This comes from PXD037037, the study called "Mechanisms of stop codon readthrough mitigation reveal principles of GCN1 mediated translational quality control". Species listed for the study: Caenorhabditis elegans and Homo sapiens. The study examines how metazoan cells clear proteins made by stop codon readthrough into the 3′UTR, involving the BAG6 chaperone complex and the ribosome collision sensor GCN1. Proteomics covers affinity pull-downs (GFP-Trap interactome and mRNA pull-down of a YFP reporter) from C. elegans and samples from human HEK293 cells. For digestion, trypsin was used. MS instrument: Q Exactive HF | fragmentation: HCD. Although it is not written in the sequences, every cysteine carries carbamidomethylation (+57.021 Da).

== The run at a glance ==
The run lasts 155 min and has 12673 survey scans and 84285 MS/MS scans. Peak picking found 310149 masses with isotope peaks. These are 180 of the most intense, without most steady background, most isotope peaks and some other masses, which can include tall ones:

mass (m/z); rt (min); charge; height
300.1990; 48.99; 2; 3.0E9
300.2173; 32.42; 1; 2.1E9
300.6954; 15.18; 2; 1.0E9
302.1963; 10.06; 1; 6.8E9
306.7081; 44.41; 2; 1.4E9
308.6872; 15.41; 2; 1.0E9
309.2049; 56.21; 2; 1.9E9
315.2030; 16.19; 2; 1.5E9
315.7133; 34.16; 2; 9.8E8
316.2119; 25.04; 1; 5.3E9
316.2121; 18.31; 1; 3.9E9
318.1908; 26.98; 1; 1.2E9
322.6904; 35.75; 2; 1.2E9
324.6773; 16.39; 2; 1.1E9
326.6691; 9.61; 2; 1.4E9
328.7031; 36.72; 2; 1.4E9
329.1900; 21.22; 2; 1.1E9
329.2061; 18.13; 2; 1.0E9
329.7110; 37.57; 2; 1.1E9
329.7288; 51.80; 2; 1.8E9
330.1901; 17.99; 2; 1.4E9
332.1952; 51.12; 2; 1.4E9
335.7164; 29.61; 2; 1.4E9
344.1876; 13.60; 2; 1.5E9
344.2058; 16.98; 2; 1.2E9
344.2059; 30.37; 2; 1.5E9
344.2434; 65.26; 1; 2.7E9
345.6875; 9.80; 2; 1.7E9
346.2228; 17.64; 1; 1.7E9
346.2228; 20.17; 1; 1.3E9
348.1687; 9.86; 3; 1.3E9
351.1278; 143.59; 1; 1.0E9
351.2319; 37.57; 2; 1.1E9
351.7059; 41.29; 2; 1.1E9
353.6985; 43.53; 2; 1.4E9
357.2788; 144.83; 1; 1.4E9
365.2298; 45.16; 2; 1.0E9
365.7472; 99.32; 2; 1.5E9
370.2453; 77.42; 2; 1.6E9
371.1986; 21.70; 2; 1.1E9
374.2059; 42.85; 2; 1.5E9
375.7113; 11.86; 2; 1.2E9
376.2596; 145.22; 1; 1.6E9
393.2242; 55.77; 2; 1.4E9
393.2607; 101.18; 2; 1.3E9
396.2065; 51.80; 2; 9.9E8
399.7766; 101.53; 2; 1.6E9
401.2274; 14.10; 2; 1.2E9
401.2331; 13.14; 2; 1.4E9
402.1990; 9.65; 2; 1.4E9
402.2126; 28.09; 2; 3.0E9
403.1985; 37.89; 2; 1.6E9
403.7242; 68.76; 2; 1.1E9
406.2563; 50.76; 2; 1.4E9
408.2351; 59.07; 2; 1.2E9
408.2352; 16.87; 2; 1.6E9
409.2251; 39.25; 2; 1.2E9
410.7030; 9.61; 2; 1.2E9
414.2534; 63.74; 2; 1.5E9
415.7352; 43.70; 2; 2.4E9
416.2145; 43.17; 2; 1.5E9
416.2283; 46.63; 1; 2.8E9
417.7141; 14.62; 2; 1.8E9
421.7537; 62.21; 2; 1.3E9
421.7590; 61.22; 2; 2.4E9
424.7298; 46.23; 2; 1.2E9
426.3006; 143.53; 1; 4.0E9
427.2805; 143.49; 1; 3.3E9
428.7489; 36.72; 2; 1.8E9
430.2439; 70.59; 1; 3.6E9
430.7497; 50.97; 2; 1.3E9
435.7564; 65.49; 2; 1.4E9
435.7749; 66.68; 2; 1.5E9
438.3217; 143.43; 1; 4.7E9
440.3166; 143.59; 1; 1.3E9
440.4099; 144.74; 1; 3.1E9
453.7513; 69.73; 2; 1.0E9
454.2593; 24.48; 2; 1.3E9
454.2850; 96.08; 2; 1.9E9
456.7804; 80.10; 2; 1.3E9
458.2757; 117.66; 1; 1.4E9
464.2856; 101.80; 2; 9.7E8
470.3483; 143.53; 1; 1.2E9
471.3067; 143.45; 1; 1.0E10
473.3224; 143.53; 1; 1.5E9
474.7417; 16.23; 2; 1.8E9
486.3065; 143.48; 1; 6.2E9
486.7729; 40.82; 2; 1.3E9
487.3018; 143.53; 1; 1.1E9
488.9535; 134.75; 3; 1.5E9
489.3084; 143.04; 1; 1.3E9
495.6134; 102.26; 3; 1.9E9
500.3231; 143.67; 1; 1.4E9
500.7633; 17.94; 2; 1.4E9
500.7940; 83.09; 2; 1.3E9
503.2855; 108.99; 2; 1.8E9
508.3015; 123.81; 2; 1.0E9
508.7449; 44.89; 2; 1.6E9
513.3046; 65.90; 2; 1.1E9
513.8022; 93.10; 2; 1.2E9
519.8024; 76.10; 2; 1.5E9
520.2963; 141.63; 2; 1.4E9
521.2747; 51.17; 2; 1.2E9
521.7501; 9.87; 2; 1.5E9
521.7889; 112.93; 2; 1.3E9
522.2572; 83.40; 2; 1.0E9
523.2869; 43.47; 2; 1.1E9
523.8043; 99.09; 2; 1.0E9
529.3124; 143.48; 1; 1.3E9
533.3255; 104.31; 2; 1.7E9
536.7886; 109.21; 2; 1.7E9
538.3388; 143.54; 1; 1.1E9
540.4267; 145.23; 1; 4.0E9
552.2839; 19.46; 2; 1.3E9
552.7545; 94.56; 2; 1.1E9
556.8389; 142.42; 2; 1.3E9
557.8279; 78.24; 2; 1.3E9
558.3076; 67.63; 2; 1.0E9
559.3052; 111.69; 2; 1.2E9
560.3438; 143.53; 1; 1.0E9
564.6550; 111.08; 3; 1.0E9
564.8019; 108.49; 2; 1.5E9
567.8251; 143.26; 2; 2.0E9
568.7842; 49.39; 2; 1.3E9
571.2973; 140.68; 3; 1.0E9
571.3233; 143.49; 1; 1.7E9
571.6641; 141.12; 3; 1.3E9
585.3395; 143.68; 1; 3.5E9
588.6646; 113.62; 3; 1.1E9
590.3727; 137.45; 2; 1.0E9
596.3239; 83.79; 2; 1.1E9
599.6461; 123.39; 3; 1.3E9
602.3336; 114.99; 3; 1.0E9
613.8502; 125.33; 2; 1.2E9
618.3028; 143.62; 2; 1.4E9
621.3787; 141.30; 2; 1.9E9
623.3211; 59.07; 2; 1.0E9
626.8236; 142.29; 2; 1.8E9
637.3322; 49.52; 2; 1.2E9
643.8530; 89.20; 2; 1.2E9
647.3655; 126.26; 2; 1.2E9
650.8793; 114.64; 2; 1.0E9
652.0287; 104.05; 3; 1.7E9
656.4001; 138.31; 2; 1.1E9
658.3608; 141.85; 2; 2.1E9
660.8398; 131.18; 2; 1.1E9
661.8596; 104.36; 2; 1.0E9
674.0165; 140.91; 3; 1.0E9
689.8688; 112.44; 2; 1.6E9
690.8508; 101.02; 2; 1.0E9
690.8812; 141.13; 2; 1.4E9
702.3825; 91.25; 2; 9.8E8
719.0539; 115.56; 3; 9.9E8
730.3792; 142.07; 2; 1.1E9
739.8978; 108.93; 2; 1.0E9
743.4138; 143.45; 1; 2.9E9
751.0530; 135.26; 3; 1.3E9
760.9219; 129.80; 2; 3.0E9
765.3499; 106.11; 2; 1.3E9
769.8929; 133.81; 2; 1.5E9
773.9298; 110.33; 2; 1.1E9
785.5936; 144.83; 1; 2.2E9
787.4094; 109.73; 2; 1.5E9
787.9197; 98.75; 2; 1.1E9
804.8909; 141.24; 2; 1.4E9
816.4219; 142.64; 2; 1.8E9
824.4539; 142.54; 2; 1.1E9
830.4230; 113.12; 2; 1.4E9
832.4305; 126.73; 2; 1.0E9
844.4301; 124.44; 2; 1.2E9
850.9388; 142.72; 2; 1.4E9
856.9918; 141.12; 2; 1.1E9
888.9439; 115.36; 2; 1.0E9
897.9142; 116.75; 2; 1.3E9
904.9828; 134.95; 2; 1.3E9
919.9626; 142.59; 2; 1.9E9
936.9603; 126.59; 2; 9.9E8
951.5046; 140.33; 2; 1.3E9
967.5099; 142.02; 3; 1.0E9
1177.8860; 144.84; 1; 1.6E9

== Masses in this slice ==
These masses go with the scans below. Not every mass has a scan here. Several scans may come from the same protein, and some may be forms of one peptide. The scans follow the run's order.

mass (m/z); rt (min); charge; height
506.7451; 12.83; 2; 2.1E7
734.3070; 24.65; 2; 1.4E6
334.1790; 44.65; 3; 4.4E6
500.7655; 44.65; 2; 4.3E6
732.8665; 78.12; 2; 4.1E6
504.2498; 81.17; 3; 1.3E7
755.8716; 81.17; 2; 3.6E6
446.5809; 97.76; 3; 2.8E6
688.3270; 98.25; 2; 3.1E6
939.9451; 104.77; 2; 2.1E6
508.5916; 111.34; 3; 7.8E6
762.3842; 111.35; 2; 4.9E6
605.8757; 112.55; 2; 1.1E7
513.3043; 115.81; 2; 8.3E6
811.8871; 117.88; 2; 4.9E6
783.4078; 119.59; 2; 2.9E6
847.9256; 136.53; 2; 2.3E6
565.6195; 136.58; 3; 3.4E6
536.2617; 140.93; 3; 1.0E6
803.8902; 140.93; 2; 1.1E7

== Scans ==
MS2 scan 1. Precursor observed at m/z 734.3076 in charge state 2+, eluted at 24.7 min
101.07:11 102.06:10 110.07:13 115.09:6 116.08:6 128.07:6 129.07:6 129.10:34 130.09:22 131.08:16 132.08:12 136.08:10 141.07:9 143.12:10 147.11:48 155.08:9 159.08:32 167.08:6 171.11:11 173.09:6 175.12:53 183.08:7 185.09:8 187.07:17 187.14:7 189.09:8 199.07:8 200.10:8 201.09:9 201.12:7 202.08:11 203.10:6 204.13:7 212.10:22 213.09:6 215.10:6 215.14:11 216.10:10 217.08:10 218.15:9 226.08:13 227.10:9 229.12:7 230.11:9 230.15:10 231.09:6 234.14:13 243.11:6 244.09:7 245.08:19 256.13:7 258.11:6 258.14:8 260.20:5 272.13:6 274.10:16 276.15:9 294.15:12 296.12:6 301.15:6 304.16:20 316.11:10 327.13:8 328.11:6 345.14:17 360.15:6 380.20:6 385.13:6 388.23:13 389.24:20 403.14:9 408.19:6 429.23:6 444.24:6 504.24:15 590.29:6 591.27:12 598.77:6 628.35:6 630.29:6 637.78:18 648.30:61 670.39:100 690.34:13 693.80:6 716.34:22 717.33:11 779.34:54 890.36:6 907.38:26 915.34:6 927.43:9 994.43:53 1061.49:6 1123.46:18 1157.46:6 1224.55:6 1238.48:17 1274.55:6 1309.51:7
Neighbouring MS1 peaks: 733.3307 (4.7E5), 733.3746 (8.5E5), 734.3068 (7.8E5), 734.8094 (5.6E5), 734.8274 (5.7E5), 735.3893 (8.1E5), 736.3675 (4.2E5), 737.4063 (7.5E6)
Sequence: ASADESQMGSAEER [0.99]
Peak assignments: immonium Q at 101.07 | immonium E at 102.06 | a2 at 131.08 | b2-H2O at 141.07 | b2 at 159.08 | y1 at 175.12 | b3-H2O at 212.10 | int(GSA) at 216.10 | b3 at 230.11 | int(SAD) at 274.10 | y2 at 304.16 | int(ADE) at 316.11 | b4-H2O at 327.13 | b4 at 345.14 | int(SADE) at 403.14 | y4 at 504.24 | y5 at 591.27 | y6-H2O at 630.29 | y6 at 648.30 | y7 at 779.34 | y8-NH3 at 890.36 | y8 at 907.38 | y9 at 994.43 | y10 at 1123.46 | y11 at 1238.48 | y12 at 1309.51

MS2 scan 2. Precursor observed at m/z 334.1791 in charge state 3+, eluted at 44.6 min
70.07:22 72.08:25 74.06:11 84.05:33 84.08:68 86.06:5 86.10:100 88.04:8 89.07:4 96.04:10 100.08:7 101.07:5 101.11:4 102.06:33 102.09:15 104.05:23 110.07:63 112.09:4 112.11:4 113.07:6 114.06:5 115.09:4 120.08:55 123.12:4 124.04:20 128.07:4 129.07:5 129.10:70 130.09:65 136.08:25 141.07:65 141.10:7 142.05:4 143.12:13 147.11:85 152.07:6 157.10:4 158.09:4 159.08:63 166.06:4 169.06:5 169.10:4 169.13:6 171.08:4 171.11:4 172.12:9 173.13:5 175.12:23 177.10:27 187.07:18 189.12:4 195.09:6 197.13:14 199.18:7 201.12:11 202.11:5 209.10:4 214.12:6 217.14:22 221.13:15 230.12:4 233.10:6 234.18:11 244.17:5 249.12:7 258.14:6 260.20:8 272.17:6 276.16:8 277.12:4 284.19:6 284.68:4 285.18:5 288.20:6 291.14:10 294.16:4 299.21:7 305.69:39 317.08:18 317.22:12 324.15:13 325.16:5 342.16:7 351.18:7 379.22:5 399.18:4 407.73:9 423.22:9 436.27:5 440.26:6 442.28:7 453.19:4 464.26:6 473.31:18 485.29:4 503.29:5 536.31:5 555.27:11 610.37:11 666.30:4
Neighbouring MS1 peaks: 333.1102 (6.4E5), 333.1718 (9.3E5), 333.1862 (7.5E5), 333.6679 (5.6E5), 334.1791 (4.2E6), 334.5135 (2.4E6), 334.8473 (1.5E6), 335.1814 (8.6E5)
Sequence: GEGFHGVGIK [0.99]
Peak assignments: immonium V at 72.08 | y1²⁺ at 74.06 | immonium E-H2O at 84.05 | immonium K-NH3 at 84.08 | immonium L/I at 86.10 | immonium K at 101.11 | immonium E at 102.06 | immonium H at 110.07 | immonium F at 120.08 | y1-H2O at 129.10 | y1-NH3 at 130.09 | int(GI-CO) at 143.12 | y1 at 147.11 | int(GV) at 157.10 | a2 at 159.08 | b2-H2O at 169.06 | int(GI) at 171.11 | b2 at 187.07 | int(HG) at 195.09 | int(GVG) at 214.12 | y2 at 260.20 | int(HGV) at 294.16 | y3-H2O at 299.21 | y6²⁺ at 305.69 | y3 at 317.22 | int(GFH) at 342.16 | int(HGVG) at 351.18 | y7²⁺ at 379.22 | int(GFHG) at 399.18 | y8²⁺ at 407.73 | y5 at 473.31 | y6 at 610.37 | b7-H2O at 666.30

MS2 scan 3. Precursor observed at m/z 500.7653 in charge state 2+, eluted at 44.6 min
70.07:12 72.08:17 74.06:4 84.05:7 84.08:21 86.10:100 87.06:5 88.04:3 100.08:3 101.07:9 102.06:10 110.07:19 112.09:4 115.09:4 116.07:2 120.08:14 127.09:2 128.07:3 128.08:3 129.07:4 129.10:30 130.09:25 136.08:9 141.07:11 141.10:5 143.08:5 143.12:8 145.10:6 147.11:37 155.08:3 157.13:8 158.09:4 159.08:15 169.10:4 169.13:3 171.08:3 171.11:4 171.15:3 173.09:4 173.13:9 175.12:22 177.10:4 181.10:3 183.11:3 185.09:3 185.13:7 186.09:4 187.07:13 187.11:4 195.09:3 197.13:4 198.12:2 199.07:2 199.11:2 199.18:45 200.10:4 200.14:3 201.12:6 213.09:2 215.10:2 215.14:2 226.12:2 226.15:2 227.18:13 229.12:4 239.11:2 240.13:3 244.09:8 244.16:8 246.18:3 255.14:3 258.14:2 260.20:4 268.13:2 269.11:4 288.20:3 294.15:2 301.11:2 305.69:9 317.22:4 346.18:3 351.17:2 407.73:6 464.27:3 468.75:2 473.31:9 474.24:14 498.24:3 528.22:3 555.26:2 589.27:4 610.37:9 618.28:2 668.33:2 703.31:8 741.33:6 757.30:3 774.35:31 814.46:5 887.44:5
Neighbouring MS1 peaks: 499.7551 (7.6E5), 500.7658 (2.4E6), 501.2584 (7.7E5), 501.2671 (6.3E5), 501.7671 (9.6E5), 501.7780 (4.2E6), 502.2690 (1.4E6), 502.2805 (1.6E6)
Same neutral mass as scan 2, in a different charge state and at about the same time. Recurring here: scan 2's b2, y1, y2, y3, y5, y6, y6²⁺ and y8²⁺.
Sequence: GEGFHGVGIK [0.99]
Peak assignments: immonium V at 72.08 | immonium E-H2O at 84.05 | immonium K-NH3 at 84.08 | immonium L/I at 86.10 | immonium E at 102.06 | immonium H at 110.07 | immonium F at 120.08 | y1-H2O at 129.10 | y1-NH3 at 130.09 | y1 at 147.11 | a2 at 159.08 | b2 at 187.07 | b3 at 244.09 | y2 at 260.20 | y6²⁺ at 305.69 | y3 at 317.22 | y8²⁺ at 407.73 | y5 at 473.31 | b5 at 528.22 | y6 at 610.37 | b8 at 741.33 | y8 at 814.46

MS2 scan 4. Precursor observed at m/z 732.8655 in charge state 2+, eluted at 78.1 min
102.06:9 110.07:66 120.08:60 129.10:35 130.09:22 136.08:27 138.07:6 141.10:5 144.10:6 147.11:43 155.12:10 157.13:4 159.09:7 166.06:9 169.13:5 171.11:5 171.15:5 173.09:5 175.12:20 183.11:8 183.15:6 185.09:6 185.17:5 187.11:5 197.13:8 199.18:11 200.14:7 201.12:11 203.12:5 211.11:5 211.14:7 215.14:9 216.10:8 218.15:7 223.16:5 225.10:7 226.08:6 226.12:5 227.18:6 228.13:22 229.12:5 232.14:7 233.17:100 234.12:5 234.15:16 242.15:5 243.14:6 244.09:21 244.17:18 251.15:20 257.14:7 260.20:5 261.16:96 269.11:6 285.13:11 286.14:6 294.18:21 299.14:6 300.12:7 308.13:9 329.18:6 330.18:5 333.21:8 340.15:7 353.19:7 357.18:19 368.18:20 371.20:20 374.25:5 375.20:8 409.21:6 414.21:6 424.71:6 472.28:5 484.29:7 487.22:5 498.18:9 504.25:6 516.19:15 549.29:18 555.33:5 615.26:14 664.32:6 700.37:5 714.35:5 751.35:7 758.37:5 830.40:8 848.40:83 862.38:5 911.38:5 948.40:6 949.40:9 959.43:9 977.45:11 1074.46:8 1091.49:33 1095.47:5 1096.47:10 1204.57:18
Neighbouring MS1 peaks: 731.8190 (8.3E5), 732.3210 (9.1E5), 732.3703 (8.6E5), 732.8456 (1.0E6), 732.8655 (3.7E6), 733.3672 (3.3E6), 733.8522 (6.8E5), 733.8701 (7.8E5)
Sequence: IFINEPSDSEVSK [0.99]
Peak assignments: immonium E at 102.06 | immonium F at 120.08 | y1-H2O at 129.10 | y1-NH3 at 130.09 | y1 at 147.11 | int(PS) at 185.09 | int(VS) at 187.11 | int(IN-CO) at 200.14 | int(EV-CO) at 201.12 | int(EV-H2O) at 211.11 | int(NE-CO) at 216.10 | int(NE-H2O) at 226.08 | int(IN) at 228.13 | int(EV) at 229.12 | a2 at 233.17 | y2 at 234.15 | int(NE) at 244.09 | b2 at 261.16 | int(PSD) at 300.12 | y3 at 333.21 | int(INE) at 357.18 | b3 at 374.25 | int(FIN) at 375.20 | y8²⁺ at 424.71 | int(FINE) at 504.25 | y5 at 549.29 | int(PSDSEV) at 615.26 | y6 at 664.32 | y7 at 751.35 | y8-H2O at 830.40 | y8 at 848.40 | y9-H2O at 959.43 | y9 at 977.45 | y10-NH3 at 1074.46 | y10 at 1091.49 | y11 at 1204.57

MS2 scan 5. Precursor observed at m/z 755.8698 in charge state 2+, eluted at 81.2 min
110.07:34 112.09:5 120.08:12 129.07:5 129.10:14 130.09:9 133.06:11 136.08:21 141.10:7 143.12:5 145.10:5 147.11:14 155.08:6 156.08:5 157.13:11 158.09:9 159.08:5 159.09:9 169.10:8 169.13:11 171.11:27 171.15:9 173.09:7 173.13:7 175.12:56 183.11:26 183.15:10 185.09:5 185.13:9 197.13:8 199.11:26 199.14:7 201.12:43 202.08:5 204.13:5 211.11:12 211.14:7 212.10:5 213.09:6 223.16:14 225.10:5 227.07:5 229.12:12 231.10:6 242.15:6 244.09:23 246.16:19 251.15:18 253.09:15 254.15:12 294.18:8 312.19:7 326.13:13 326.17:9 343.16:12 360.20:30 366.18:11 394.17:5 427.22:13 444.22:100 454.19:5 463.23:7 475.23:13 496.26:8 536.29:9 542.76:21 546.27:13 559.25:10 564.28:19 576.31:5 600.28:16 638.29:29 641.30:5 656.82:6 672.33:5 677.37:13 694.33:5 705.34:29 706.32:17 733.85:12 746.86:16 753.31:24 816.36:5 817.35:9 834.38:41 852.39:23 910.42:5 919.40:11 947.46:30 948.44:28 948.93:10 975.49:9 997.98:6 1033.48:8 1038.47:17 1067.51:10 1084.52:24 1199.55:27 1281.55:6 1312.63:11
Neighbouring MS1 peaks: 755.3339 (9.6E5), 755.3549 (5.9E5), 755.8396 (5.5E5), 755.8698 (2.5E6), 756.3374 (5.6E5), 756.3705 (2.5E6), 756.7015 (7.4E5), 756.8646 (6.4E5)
Sequence: TPIDHIQFDGPDR [0.99]
Peak assignments: immonium H at 110.07 | immonium R-NH3 at 112.09 | immonium F at 120.08 | int(GP) at 155.08 | y1-NH3 at 158.09 | a2 at 171.11 | y1 at 175.12 | int(PI-CO) at 183.15 | int(PD-CO) at 185.09 | b2 at 199.11 | int(ID-CO) at 201.12 | int(PI) at 211.14 | int(PD) at 213.09 | int(HI-CO) at 223.16 | int(DH-CO) at 225.10 | int(ID) at 229.12 | int(IQ) at 242.15 | int(HI) at 251.15 | int(DH) at 253.09 | b3-H2O at 294.18 | b3 at 312.19 | int(PID) at 326.17 | int(IDH) at 366.18 | b4 at 427.22 | y4 at 444.22 | int(PIDH) at 463.23 | a5 at 536.29 | y9²⁺ at 542.76 | b5-H2O at 546.27 | y5 at 559.25 | b5 at 564.28 | int(PIDHI) at 576.31 | y10²⁺ at 600.28 | y11²⁺ at 656.82 | b6 at 677.37 | y12²⁺ at 705.34 | y6 at 706.32 | precursor-H2O²⁺ at 746.86 | y7-H2O at 816.36 | y7-NH3 at 817.35 | y7 at 834.38 | y8 at 947.46 | b9 at 1067.51 | y9 at 1084.52 | y10 at 1199.55 | y11 at 1312.63

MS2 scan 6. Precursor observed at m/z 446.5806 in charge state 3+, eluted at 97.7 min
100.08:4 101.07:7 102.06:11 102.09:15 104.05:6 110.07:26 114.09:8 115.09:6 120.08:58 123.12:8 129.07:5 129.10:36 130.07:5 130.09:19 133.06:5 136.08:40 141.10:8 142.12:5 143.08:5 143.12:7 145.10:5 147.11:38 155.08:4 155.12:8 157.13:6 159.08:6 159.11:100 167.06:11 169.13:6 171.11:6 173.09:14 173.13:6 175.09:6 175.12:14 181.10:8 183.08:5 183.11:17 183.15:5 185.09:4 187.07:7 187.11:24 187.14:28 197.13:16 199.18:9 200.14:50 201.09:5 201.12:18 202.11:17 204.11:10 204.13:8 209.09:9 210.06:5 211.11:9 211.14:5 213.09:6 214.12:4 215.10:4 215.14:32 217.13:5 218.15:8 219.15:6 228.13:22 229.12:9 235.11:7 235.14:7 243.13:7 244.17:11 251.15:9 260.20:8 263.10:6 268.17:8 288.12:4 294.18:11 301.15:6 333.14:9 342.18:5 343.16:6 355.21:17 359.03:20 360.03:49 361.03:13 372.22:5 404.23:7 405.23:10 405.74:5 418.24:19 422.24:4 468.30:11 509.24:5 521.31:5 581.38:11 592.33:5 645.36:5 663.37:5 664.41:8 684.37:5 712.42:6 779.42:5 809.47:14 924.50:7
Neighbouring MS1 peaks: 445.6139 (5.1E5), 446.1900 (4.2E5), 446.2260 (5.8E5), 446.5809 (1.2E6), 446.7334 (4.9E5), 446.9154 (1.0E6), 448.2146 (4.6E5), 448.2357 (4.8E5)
Sequence: SVNIDPMILHAK [0.99]
Peak assignments: immonium M at 104.05 | immonium H at 110.07 | y1-H2O at 129.10 | y1-NH3 at 130.09 | y1 at 147.11 | a2 at 159.11 | b2 at 187.11 | y2-H2O at 200.14 | y2-NH3 at 201.12 | y2 at 218.15 | b3 at 301.15 | int(PMI) at 342.18 | int(NID) at 343.16 | y3 at 355.21 | y7²⁺ at 405.23 | y4 at 468.30 | y5 at 581.38 | int(PMILH) at 592.33 | int(PMILHA) at 663.37 | y6 at 712.42 | y7 at 809.47 | y8 at 924.50

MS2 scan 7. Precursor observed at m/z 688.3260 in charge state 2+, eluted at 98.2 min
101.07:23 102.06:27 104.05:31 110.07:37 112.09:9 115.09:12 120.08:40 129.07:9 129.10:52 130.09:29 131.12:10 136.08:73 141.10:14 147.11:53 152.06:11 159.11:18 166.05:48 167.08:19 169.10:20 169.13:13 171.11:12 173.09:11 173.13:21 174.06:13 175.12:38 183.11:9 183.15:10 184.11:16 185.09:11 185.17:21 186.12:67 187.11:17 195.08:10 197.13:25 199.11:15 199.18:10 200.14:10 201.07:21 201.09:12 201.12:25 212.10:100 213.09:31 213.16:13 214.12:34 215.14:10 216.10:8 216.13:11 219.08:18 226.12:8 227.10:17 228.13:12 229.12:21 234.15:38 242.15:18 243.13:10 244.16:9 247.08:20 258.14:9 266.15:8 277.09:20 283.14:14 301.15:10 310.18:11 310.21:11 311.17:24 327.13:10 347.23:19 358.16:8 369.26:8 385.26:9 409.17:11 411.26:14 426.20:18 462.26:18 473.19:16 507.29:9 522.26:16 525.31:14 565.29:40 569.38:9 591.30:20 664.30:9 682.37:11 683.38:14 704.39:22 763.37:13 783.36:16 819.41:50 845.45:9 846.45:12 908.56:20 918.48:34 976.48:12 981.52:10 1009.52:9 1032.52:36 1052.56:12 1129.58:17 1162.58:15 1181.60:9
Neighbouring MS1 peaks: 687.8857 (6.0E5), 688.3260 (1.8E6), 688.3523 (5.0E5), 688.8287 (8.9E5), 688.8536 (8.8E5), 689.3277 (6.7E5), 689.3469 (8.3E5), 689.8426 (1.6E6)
Sequence: MDPNVDLEDISK [0.99]
Peak assignments: immonium E at 102.06 | immonium M at 104.05 | y1-H2O at 129.10 | y1-NH3 at 130.09 | y1 at 147.11 | y2-H2O at 216.13 | a2 at 219.08 | y2 at 234.15 | b2 at 247.08 | int(PNV) at 311.17 | int(DPN) at 327.13 | y3 at 347.23 | int(DLE) at 358.16 | int(DPNV) at 426.20 | y4 at 462.26 | int(DLED) at 473.19 | y10²⁺ at 565.29 | y5 at 591.30 | y6 at 704.39 | y7 at 819.41 | y8 at 918.48 | y9 at 1032.52 | y10 at 1129.58

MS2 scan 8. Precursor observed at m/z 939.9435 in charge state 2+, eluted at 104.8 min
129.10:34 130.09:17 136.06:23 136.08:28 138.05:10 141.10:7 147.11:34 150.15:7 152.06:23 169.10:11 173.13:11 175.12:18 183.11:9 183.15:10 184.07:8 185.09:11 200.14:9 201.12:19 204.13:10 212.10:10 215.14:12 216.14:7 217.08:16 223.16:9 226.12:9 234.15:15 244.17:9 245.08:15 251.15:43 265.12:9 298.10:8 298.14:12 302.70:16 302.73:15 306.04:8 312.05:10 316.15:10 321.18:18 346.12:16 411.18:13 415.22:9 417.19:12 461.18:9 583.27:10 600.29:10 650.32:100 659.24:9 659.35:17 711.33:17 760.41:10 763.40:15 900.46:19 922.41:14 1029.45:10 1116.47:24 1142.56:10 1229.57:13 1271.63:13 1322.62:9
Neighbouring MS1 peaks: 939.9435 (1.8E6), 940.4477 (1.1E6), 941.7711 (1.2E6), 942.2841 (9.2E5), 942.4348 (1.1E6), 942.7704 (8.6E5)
Sequence: VTDEYEELHIPTMSSK [0.99]
Peak assignments: y1-H2O at 129.10 | y1-NH3 at 130.09 | immonium Y at 136.08 | y1 at 147.11 | a2 at 173.13 | b2-H2O at 183.11 | b2 at 201.12 | y2-H2O at 216.14 | int(TD) at 217.08 | int(LH-CO) at 223.16 | y2 at 234.15 | int(DE) at 245.08 | int(LH) at 251.15 | b3-H2O at 298.14 | b3 at 316.15 | y3 at 321.18 | int(TDE) at 346.12 | y6 at 650.32 | y7 at 763.40 | y8 at 900.46 | b9 at 1116.47 | b10 at 1229.57 | y11 at 1271.63

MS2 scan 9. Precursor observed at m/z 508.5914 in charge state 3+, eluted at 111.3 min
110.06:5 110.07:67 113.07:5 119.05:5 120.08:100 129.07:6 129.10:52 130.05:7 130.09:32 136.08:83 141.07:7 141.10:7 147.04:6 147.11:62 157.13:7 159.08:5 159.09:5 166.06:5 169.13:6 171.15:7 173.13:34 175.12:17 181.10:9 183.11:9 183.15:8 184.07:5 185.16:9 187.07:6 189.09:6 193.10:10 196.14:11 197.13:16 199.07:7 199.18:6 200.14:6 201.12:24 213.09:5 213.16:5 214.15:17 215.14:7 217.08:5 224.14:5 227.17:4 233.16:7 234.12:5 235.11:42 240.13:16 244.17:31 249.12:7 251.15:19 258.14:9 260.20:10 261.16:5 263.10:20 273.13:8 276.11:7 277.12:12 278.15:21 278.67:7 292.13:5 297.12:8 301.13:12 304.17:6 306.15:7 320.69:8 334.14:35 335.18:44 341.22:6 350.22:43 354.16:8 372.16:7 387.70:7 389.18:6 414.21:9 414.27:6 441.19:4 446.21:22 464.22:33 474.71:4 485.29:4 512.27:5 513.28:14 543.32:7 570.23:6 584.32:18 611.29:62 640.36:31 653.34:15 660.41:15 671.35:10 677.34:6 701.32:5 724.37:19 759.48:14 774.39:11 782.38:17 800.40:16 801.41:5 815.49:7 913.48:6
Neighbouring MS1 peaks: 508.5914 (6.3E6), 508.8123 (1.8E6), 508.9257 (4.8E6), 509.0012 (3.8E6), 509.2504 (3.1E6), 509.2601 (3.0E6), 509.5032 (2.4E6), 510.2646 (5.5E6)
Sequence: VLHYASELFEGMK [0.99]
Peak assignments: immonium H at 110.07 | immonium F at 120.08 | y1-H2O at 129.10 | y1-NH3 at 130.09 | immonium Y at 136.08 | int(AS-H2O) at 141.07 | y1 at 147.11 | int(AS) at 159.08 | a2 at 185.16 | int(EG) at 187.07 | int(SE-CO) at 189.09 | int(SE-H2O) at 199.07 | b2 at 213.16 | int(SE) at 217.08 | int(LF-CO) at 233.16 | int(YA) at 235.11 | int(FE-CO) at 249.12 | int(LH) at 251.15 | int(LF) at 261.16 | int(HY-CO) at 273.13 | int(FE) at 277.12 | y2 at 278.15 | int(HY) at 301.13 | y5²⁺ at 306.15 | int(FEG) at 334.14 | y3 at 335.18 | b3 at 350.22 | int(HYA) at 372.16 | int(LHY) at 414.21 | y4-H2O at 446.21 | y4 at 464.22 | a4 at 485.29 | b4 at 513.28 | b5 at 584.32 | y5 at 611.29 | b6-H2O at 653.34 | b6 at 671.35 | y6 at 724.37 | b7-H2O at 782.38 | b7 at 800.40 | b8 at 913.48

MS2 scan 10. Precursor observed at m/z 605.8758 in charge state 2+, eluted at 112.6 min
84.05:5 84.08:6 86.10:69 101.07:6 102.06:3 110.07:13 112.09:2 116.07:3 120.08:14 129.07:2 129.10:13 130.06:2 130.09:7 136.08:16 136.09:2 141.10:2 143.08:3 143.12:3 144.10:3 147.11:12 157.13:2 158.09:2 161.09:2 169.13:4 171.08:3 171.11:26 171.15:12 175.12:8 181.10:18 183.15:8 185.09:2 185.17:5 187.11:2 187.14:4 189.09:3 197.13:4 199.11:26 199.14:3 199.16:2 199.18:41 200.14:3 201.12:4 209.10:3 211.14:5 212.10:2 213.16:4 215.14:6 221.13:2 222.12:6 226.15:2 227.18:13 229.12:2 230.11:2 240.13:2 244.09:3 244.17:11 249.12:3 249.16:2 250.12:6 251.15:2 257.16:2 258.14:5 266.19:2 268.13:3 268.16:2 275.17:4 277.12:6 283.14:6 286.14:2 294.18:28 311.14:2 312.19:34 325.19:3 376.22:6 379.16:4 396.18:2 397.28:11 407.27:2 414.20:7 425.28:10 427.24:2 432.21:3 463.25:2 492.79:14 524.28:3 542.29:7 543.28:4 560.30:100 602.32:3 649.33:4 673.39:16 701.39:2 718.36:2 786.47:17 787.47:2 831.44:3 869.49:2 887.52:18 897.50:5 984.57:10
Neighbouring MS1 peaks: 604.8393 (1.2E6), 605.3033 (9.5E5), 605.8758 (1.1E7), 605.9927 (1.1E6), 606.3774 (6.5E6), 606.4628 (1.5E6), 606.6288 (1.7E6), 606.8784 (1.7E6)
Sequence: LLPTLIPSTQK [0.99]
Peak assignments: immonium Q-NH3 at 84.05 | immonium K-NH3 at 84.08 | immonium L/I at 86.10 | immonium Q at 101.07 | y1-H2O at 129.10 | y1-NH3 at 130.09 | y1 at 147.11 | int(ST-CO) at 161.09 | int(ST-H2O) at 171.08 | int(PT-CO) at 171.11 | int(PT-H2O) at 181.10 | int(LP-CO) at 183.15 | int(PS) at 185.09 | int(TL-CO) at 187.14 | int(ST) at 189.09 | int(TL-H2O) at 197.13 | int(PT) at 199.11 | a2 at 199.18 | int(LP) at 211.14 | int(TQ-H2O) at 212.10 | int(TL) at 215.14 | b2 at 227.18 | int(TQ) at 230.11 | y2-H2O at 257.16 | y2-NH3 at 258.14 | int(PST-H2O) at 268.13 | y2 at 275.17 | int(PST) at 286.14 | int(LPT-H2O) at 294.18 | int(LPT) at 312.19 | y3 at 376.22 | a4 at 397.28 | b4-H2O at 407.27 | int(PSTQ) at 414.20 | b4 at 425.28 | y4 at 463.25 | y9²⁺ at 492.79 | y5-H2O at 542.29 | y5-NH3 at 543.28 | y5 at 560.30 | y6 at 673.39 | y7 at 786.47 | y8 at 887.52 | y9 at 984.57

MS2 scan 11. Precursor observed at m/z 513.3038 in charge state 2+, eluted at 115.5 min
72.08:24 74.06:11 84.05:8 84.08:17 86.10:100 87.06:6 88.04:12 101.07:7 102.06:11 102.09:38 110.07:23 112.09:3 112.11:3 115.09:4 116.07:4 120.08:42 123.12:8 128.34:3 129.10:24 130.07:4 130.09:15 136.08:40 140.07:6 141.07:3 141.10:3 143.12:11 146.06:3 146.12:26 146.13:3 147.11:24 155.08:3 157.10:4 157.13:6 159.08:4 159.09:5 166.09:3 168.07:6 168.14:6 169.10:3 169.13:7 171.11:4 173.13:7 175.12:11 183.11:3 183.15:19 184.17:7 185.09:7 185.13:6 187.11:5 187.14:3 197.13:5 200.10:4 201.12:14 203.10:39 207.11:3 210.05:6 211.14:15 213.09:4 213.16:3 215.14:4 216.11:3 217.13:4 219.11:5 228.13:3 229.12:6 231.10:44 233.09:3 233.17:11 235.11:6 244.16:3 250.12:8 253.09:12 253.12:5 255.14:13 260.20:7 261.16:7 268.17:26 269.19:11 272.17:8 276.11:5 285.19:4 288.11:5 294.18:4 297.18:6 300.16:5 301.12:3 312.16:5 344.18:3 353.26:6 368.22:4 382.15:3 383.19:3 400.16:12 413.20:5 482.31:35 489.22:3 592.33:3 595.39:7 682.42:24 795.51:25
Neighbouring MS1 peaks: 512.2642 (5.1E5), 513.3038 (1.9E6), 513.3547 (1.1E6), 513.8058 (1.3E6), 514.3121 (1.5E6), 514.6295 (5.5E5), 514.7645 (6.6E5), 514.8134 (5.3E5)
Sequence: TELSLPLPR [0.99]
Peak assignments: a1 at 74.06 | immonium E-H2O at 84.05 | immonium L/I at 86.10 | immonium E at 102.06 | immonium R-NH3 at 112.09 | y1 at 175.12 | a2 at 203.10 | b2-H2O at 213.09 | b2 at 231.10 | y2-NH3 at 255.14 | y2 at 272.17 | b3 at 344.18 | b4-H2O at 413.20 | y4 at 482.31 | y5 at 595.39 | y6 at 682.42 | y7 at 795.51

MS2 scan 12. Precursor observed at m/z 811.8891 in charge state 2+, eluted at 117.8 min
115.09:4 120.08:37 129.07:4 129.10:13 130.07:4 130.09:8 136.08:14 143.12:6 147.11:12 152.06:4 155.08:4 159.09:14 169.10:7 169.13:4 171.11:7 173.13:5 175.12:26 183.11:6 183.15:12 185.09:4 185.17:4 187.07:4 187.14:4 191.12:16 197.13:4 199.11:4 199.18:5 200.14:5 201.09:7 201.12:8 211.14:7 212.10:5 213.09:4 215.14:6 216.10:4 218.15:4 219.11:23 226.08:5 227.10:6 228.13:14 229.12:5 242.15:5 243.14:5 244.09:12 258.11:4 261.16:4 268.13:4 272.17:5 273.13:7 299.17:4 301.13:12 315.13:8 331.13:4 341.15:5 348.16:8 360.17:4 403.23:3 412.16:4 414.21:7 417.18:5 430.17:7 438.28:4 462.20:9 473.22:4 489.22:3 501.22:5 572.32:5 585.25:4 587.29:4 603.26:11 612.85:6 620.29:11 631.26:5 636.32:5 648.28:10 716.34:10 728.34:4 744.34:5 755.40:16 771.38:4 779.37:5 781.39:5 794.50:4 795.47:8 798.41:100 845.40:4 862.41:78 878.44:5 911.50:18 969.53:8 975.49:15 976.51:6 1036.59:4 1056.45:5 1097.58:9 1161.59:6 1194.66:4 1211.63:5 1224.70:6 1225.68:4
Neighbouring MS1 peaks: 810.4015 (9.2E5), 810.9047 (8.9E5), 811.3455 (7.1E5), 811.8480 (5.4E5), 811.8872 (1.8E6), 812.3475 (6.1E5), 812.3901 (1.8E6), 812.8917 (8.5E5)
Sequence: FAENWIPENM(+15.99)LSR [0.99]
Peak assignments: immonium F at 120.08 | immonium W at 159.09 | y1 at 175.12 | a2 at 191.12 | b2 at 219.11 | int(AEN) at 315.13 | int(PEN) at 341.15 | b3 at 348.16 | int(ENW-H2O) at 412.16 | int(NWI) at 414.21 | int(ENW) at 430.17 | b4 at 462.20 | y5-CH4SO at 572.32 | a5 at 620.29 | b5-NH3 at 631.26 | y5 at 636.32 | b5 at 648.28 | b6-NH3 at 744.34 | y7-CH4SO at 798.41 | y7 at 862.41 | y8-CH4SO at 911.50 | y8 at 975.49 | y9-CH4SO at 1097.58

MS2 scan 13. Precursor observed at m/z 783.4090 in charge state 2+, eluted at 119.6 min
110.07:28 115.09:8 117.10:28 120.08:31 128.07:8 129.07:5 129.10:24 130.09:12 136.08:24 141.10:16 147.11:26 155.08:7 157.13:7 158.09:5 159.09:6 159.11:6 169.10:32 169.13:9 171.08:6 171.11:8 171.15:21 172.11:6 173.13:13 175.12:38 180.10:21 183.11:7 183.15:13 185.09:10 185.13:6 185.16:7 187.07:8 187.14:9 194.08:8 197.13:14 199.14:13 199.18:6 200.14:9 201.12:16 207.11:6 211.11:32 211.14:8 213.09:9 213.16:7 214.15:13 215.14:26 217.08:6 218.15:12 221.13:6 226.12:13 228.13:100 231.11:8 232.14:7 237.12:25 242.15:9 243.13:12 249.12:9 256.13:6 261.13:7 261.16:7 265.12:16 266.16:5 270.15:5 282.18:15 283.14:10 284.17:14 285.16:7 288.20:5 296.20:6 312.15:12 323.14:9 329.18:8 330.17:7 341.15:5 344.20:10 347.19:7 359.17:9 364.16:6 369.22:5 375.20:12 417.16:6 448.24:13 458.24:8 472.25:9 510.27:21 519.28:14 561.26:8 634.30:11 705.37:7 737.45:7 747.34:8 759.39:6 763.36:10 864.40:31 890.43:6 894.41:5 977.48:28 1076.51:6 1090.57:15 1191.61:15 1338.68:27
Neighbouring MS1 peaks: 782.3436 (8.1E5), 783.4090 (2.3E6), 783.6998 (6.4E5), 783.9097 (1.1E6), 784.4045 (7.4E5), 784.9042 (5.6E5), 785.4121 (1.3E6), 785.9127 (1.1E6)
Sequence: VQFTLLTEDATEAK [0.99]
Peak assignments: immonium F at 120.08 | y1-H2O at 129.10 | y1-NH3 at 130.09 | y1 at 147.11 | a2 at 200.14 | y2-NH3 at 201.12 | b2-NH3 at 211.11 | y2 at 218.15 | b2 at 228.13 | y3-H2O at 329.18 | y3-NH3 at 330.17 | y3 at 347.19 | b3 at 375.20 | int(TEDA) at 417.16 | y4 at 448.24 | b4-H2O at 458.24 | y5 at 519.28 | y6 at 634.30 | y7 at 763.36 | y8 at 864.40 | y9 at 977.48 | y10 at 1090.57 | y11 at 1191.61 | y12 at 1338.68

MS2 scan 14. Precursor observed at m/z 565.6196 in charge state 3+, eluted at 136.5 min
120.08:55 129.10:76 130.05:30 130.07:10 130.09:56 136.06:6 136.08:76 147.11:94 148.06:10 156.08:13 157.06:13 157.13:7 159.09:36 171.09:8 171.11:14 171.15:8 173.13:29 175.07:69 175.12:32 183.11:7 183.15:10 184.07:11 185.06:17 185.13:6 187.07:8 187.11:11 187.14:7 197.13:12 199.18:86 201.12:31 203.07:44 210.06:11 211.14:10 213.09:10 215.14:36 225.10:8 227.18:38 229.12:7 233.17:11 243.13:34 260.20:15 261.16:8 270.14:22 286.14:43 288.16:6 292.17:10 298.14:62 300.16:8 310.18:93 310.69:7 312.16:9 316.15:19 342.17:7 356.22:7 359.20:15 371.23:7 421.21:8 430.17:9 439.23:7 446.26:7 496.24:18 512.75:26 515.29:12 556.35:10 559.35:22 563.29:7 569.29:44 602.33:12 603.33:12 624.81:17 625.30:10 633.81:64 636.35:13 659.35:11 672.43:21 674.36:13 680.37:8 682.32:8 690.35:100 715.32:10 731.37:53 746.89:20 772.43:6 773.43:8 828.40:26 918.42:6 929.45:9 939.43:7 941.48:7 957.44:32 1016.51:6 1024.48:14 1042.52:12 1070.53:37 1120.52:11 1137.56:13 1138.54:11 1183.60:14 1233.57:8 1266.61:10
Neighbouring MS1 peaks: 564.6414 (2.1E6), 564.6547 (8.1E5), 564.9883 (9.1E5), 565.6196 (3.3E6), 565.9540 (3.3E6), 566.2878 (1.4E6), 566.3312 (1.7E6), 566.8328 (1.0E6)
Sequence: DSLLELGREWGEYK [0.99]
Peak assignments: y1-H2O at 129.10 | y1-NH3 at 130.09 | immonium Y at 136.08 | y1 at 147.11 | immonium W at 159.09 | int(LG) at 171.11 | int(SL-CO) at 173.13 | a2 at 175.07 | int(SL-H2O) at 183.11 | b2-H2O at 185.06 | int(GE) at 187.07 | int(LL-CO) at 199.18 | int(SL) at 201.12 | b2 at 203.07 | int(LE-CO) at 215.14 | int(LL) at 227.18 | int(LE) at 243.13 | a3 at 288.16 | y2-H2O at 292.17 | b3-H2O at 298.14 | int(ELG) at 300.16 | y2 at 310.18 | b3 at 316.15 | int(LLE) at 356.22 | y3-H2O at 421.21 | y4 at 496.24 | y8²⁺ at 512.75 | y9²⁺ at 569.29 | y10-H2O²⁺ at 624.81 | y10-NH3²⁺ at 625.30 | y10²⁺ at 633.81 | y5 at 682.32 | y11²⁺ at 690.35 | y12²⁺ at 746.89 | y8 at 1024.48 | y9 at 1137.56 | y10 at 1266.61

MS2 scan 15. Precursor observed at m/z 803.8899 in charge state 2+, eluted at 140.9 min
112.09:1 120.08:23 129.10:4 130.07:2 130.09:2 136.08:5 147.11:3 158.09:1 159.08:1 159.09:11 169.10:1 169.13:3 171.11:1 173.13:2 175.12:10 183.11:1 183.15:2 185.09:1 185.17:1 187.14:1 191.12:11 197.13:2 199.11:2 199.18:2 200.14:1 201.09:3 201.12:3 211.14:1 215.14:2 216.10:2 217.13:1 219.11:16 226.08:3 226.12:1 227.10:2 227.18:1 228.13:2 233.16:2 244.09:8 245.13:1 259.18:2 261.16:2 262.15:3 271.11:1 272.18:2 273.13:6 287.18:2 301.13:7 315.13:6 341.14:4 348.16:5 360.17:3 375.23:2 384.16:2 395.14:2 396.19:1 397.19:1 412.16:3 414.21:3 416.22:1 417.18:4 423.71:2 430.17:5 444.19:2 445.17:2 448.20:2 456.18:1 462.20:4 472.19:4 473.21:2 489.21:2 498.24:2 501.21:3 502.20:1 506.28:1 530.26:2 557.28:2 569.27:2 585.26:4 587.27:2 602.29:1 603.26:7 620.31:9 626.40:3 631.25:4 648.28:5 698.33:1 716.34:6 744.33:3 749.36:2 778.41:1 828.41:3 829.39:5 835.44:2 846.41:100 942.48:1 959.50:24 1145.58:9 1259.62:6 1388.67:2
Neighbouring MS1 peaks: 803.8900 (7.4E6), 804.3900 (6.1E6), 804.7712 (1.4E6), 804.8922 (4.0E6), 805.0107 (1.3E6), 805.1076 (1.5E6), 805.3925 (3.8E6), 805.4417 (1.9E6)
Against scan 12, the neutral mass is about 16.00 Da lighter. The peaks in common include that scan's b2, b3, b4, b5 and y1. Shifted by that mass: scan 12's y7 to 846.41, y8 to 959.50.
Sequence: FAENWIPENMLSR [0.99]
Peak assignments: immonium R-NH3 at 112.09 | immonium F at 120.08 | y1-NH3 at 158.09 | immonium W at 159.09 | int(LS-CO) at 173.13 | y1 at 175.12 | int(LS-H2O) at 183.11 | int(IP-CO) at 183.15 | a2 at 191.12 | int(PE-CO) at 199.11 | int(AE) at 201.09 | int(LS) at 201.12 | int(IP) at 211.14 | int(EN-CO) at 216.10 | b2 at 219.11 | int(EN-H2O) at 226.08 | int(PE) at 227.10 | int(EN) at 244.09 | y2-NH3 at 245.13 | y2 at 262.15 | int(NW-CO) at 273.13 | int(NW) at 301.13 | int(AEN) at 315.13 | int(PEN) at 341.14 | b3 at 348.16 | y3 at 375.23 | int(ENW-H2O) at 412.16 | int(NWI) at 414.21 | y7²⁺ at 423.71 | int(ENW) at 430.17 | b4-H2O at 444.19 | b4-NH3 at 445.17 | b4 at 462.20 | int(PENM) at 472.19 | int(AENW) at 501.21 | y4 at 506.28 | b5-NH3 at 631.25 | b5 at 648.28 | b6-NH3 at 744.33 | y6 at 749.36 | y7-H2O at 828.41 | y7-NH3 at 829.39 | y7 at 846.41 | y8-NH3 at 942.48 | y8 at 959.50 | y9 at 1145.58 | y10 at 1259.62 | y11 at 1388.67

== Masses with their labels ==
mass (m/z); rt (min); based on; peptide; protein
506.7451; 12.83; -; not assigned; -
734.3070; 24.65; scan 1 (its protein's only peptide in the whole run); ASADESQMGSAEER; C53D6.10 (rests on one peptide)
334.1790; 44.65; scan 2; GEGFHGVGIK; nsf-1
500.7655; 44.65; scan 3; GEGFHGVGIK; nsf-1
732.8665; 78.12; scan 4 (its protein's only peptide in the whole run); IFINEPSDSEVSK; C17E7.9 (rests on one peptide)
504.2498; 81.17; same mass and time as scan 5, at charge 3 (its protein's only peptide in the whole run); TPIDHIQFDGPDR; inx-22 (rests on one peptide)
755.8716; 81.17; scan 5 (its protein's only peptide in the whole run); TPIDHIQFDGPDR; inx-22 (rests on one peptide)
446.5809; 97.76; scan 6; SVNIDPMILHAK; ATP-dependent RNA helicase (P91340)
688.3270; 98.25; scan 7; MDPNVDLEDISK; nsf-1
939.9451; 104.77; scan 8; VTDEYEELHIPTMSSK; bcat-1
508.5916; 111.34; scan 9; VLHYASELFEGMK; bcat-1
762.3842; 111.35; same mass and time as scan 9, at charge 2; VLHYASELFEGMK; bcat-1
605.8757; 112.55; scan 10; LLPTLIPSTQK; C01B10.11
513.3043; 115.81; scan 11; TELSLPLPR; ATP-dependent RNA helicase (P91340)
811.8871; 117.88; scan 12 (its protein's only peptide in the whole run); FAENWIPENM(+15.99)LSR; cox-15 (rests on one peptide)
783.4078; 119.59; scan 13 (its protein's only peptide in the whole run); VQFTLLTEDATEAK; C14B9.8 (rests on one peptide)
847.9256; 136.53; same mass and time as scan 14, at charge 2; DSLLELGREWGEYK; bcat-1
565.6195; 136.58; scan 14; DSLLELGREWGEYK; bcat-1
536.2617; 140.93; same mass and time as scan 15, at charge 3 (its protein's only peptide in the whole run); FAENWIPENMLSR; cox-15 (rests on one peptide)
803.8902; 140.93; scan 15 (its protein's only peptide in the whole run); FAENWIPENMLSR; cox-15 (rests on one peptide)

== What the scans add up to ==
- Scans 2, 3 and 7: 2 peptides of Vesicle-fusing ATPase (nsf-1, Q94392). These scans cover residues 497-508 and 781-790 of its 824 residues.
- Scans 6 and 11: 2 peptides of ATP-dependent RNA helicase (CELE_F55F8.2, P91340). These scans cover residues 462-473 and 648-656 of its 746 residues.
- Scans 8, 9 and 14: 3 peptides of Branched-chain-amino-acid aminotransferase, cytosolic (bcat-1, P54688). These scans cover residues 110-122, 315-328 and 372-387 of its 415 residues.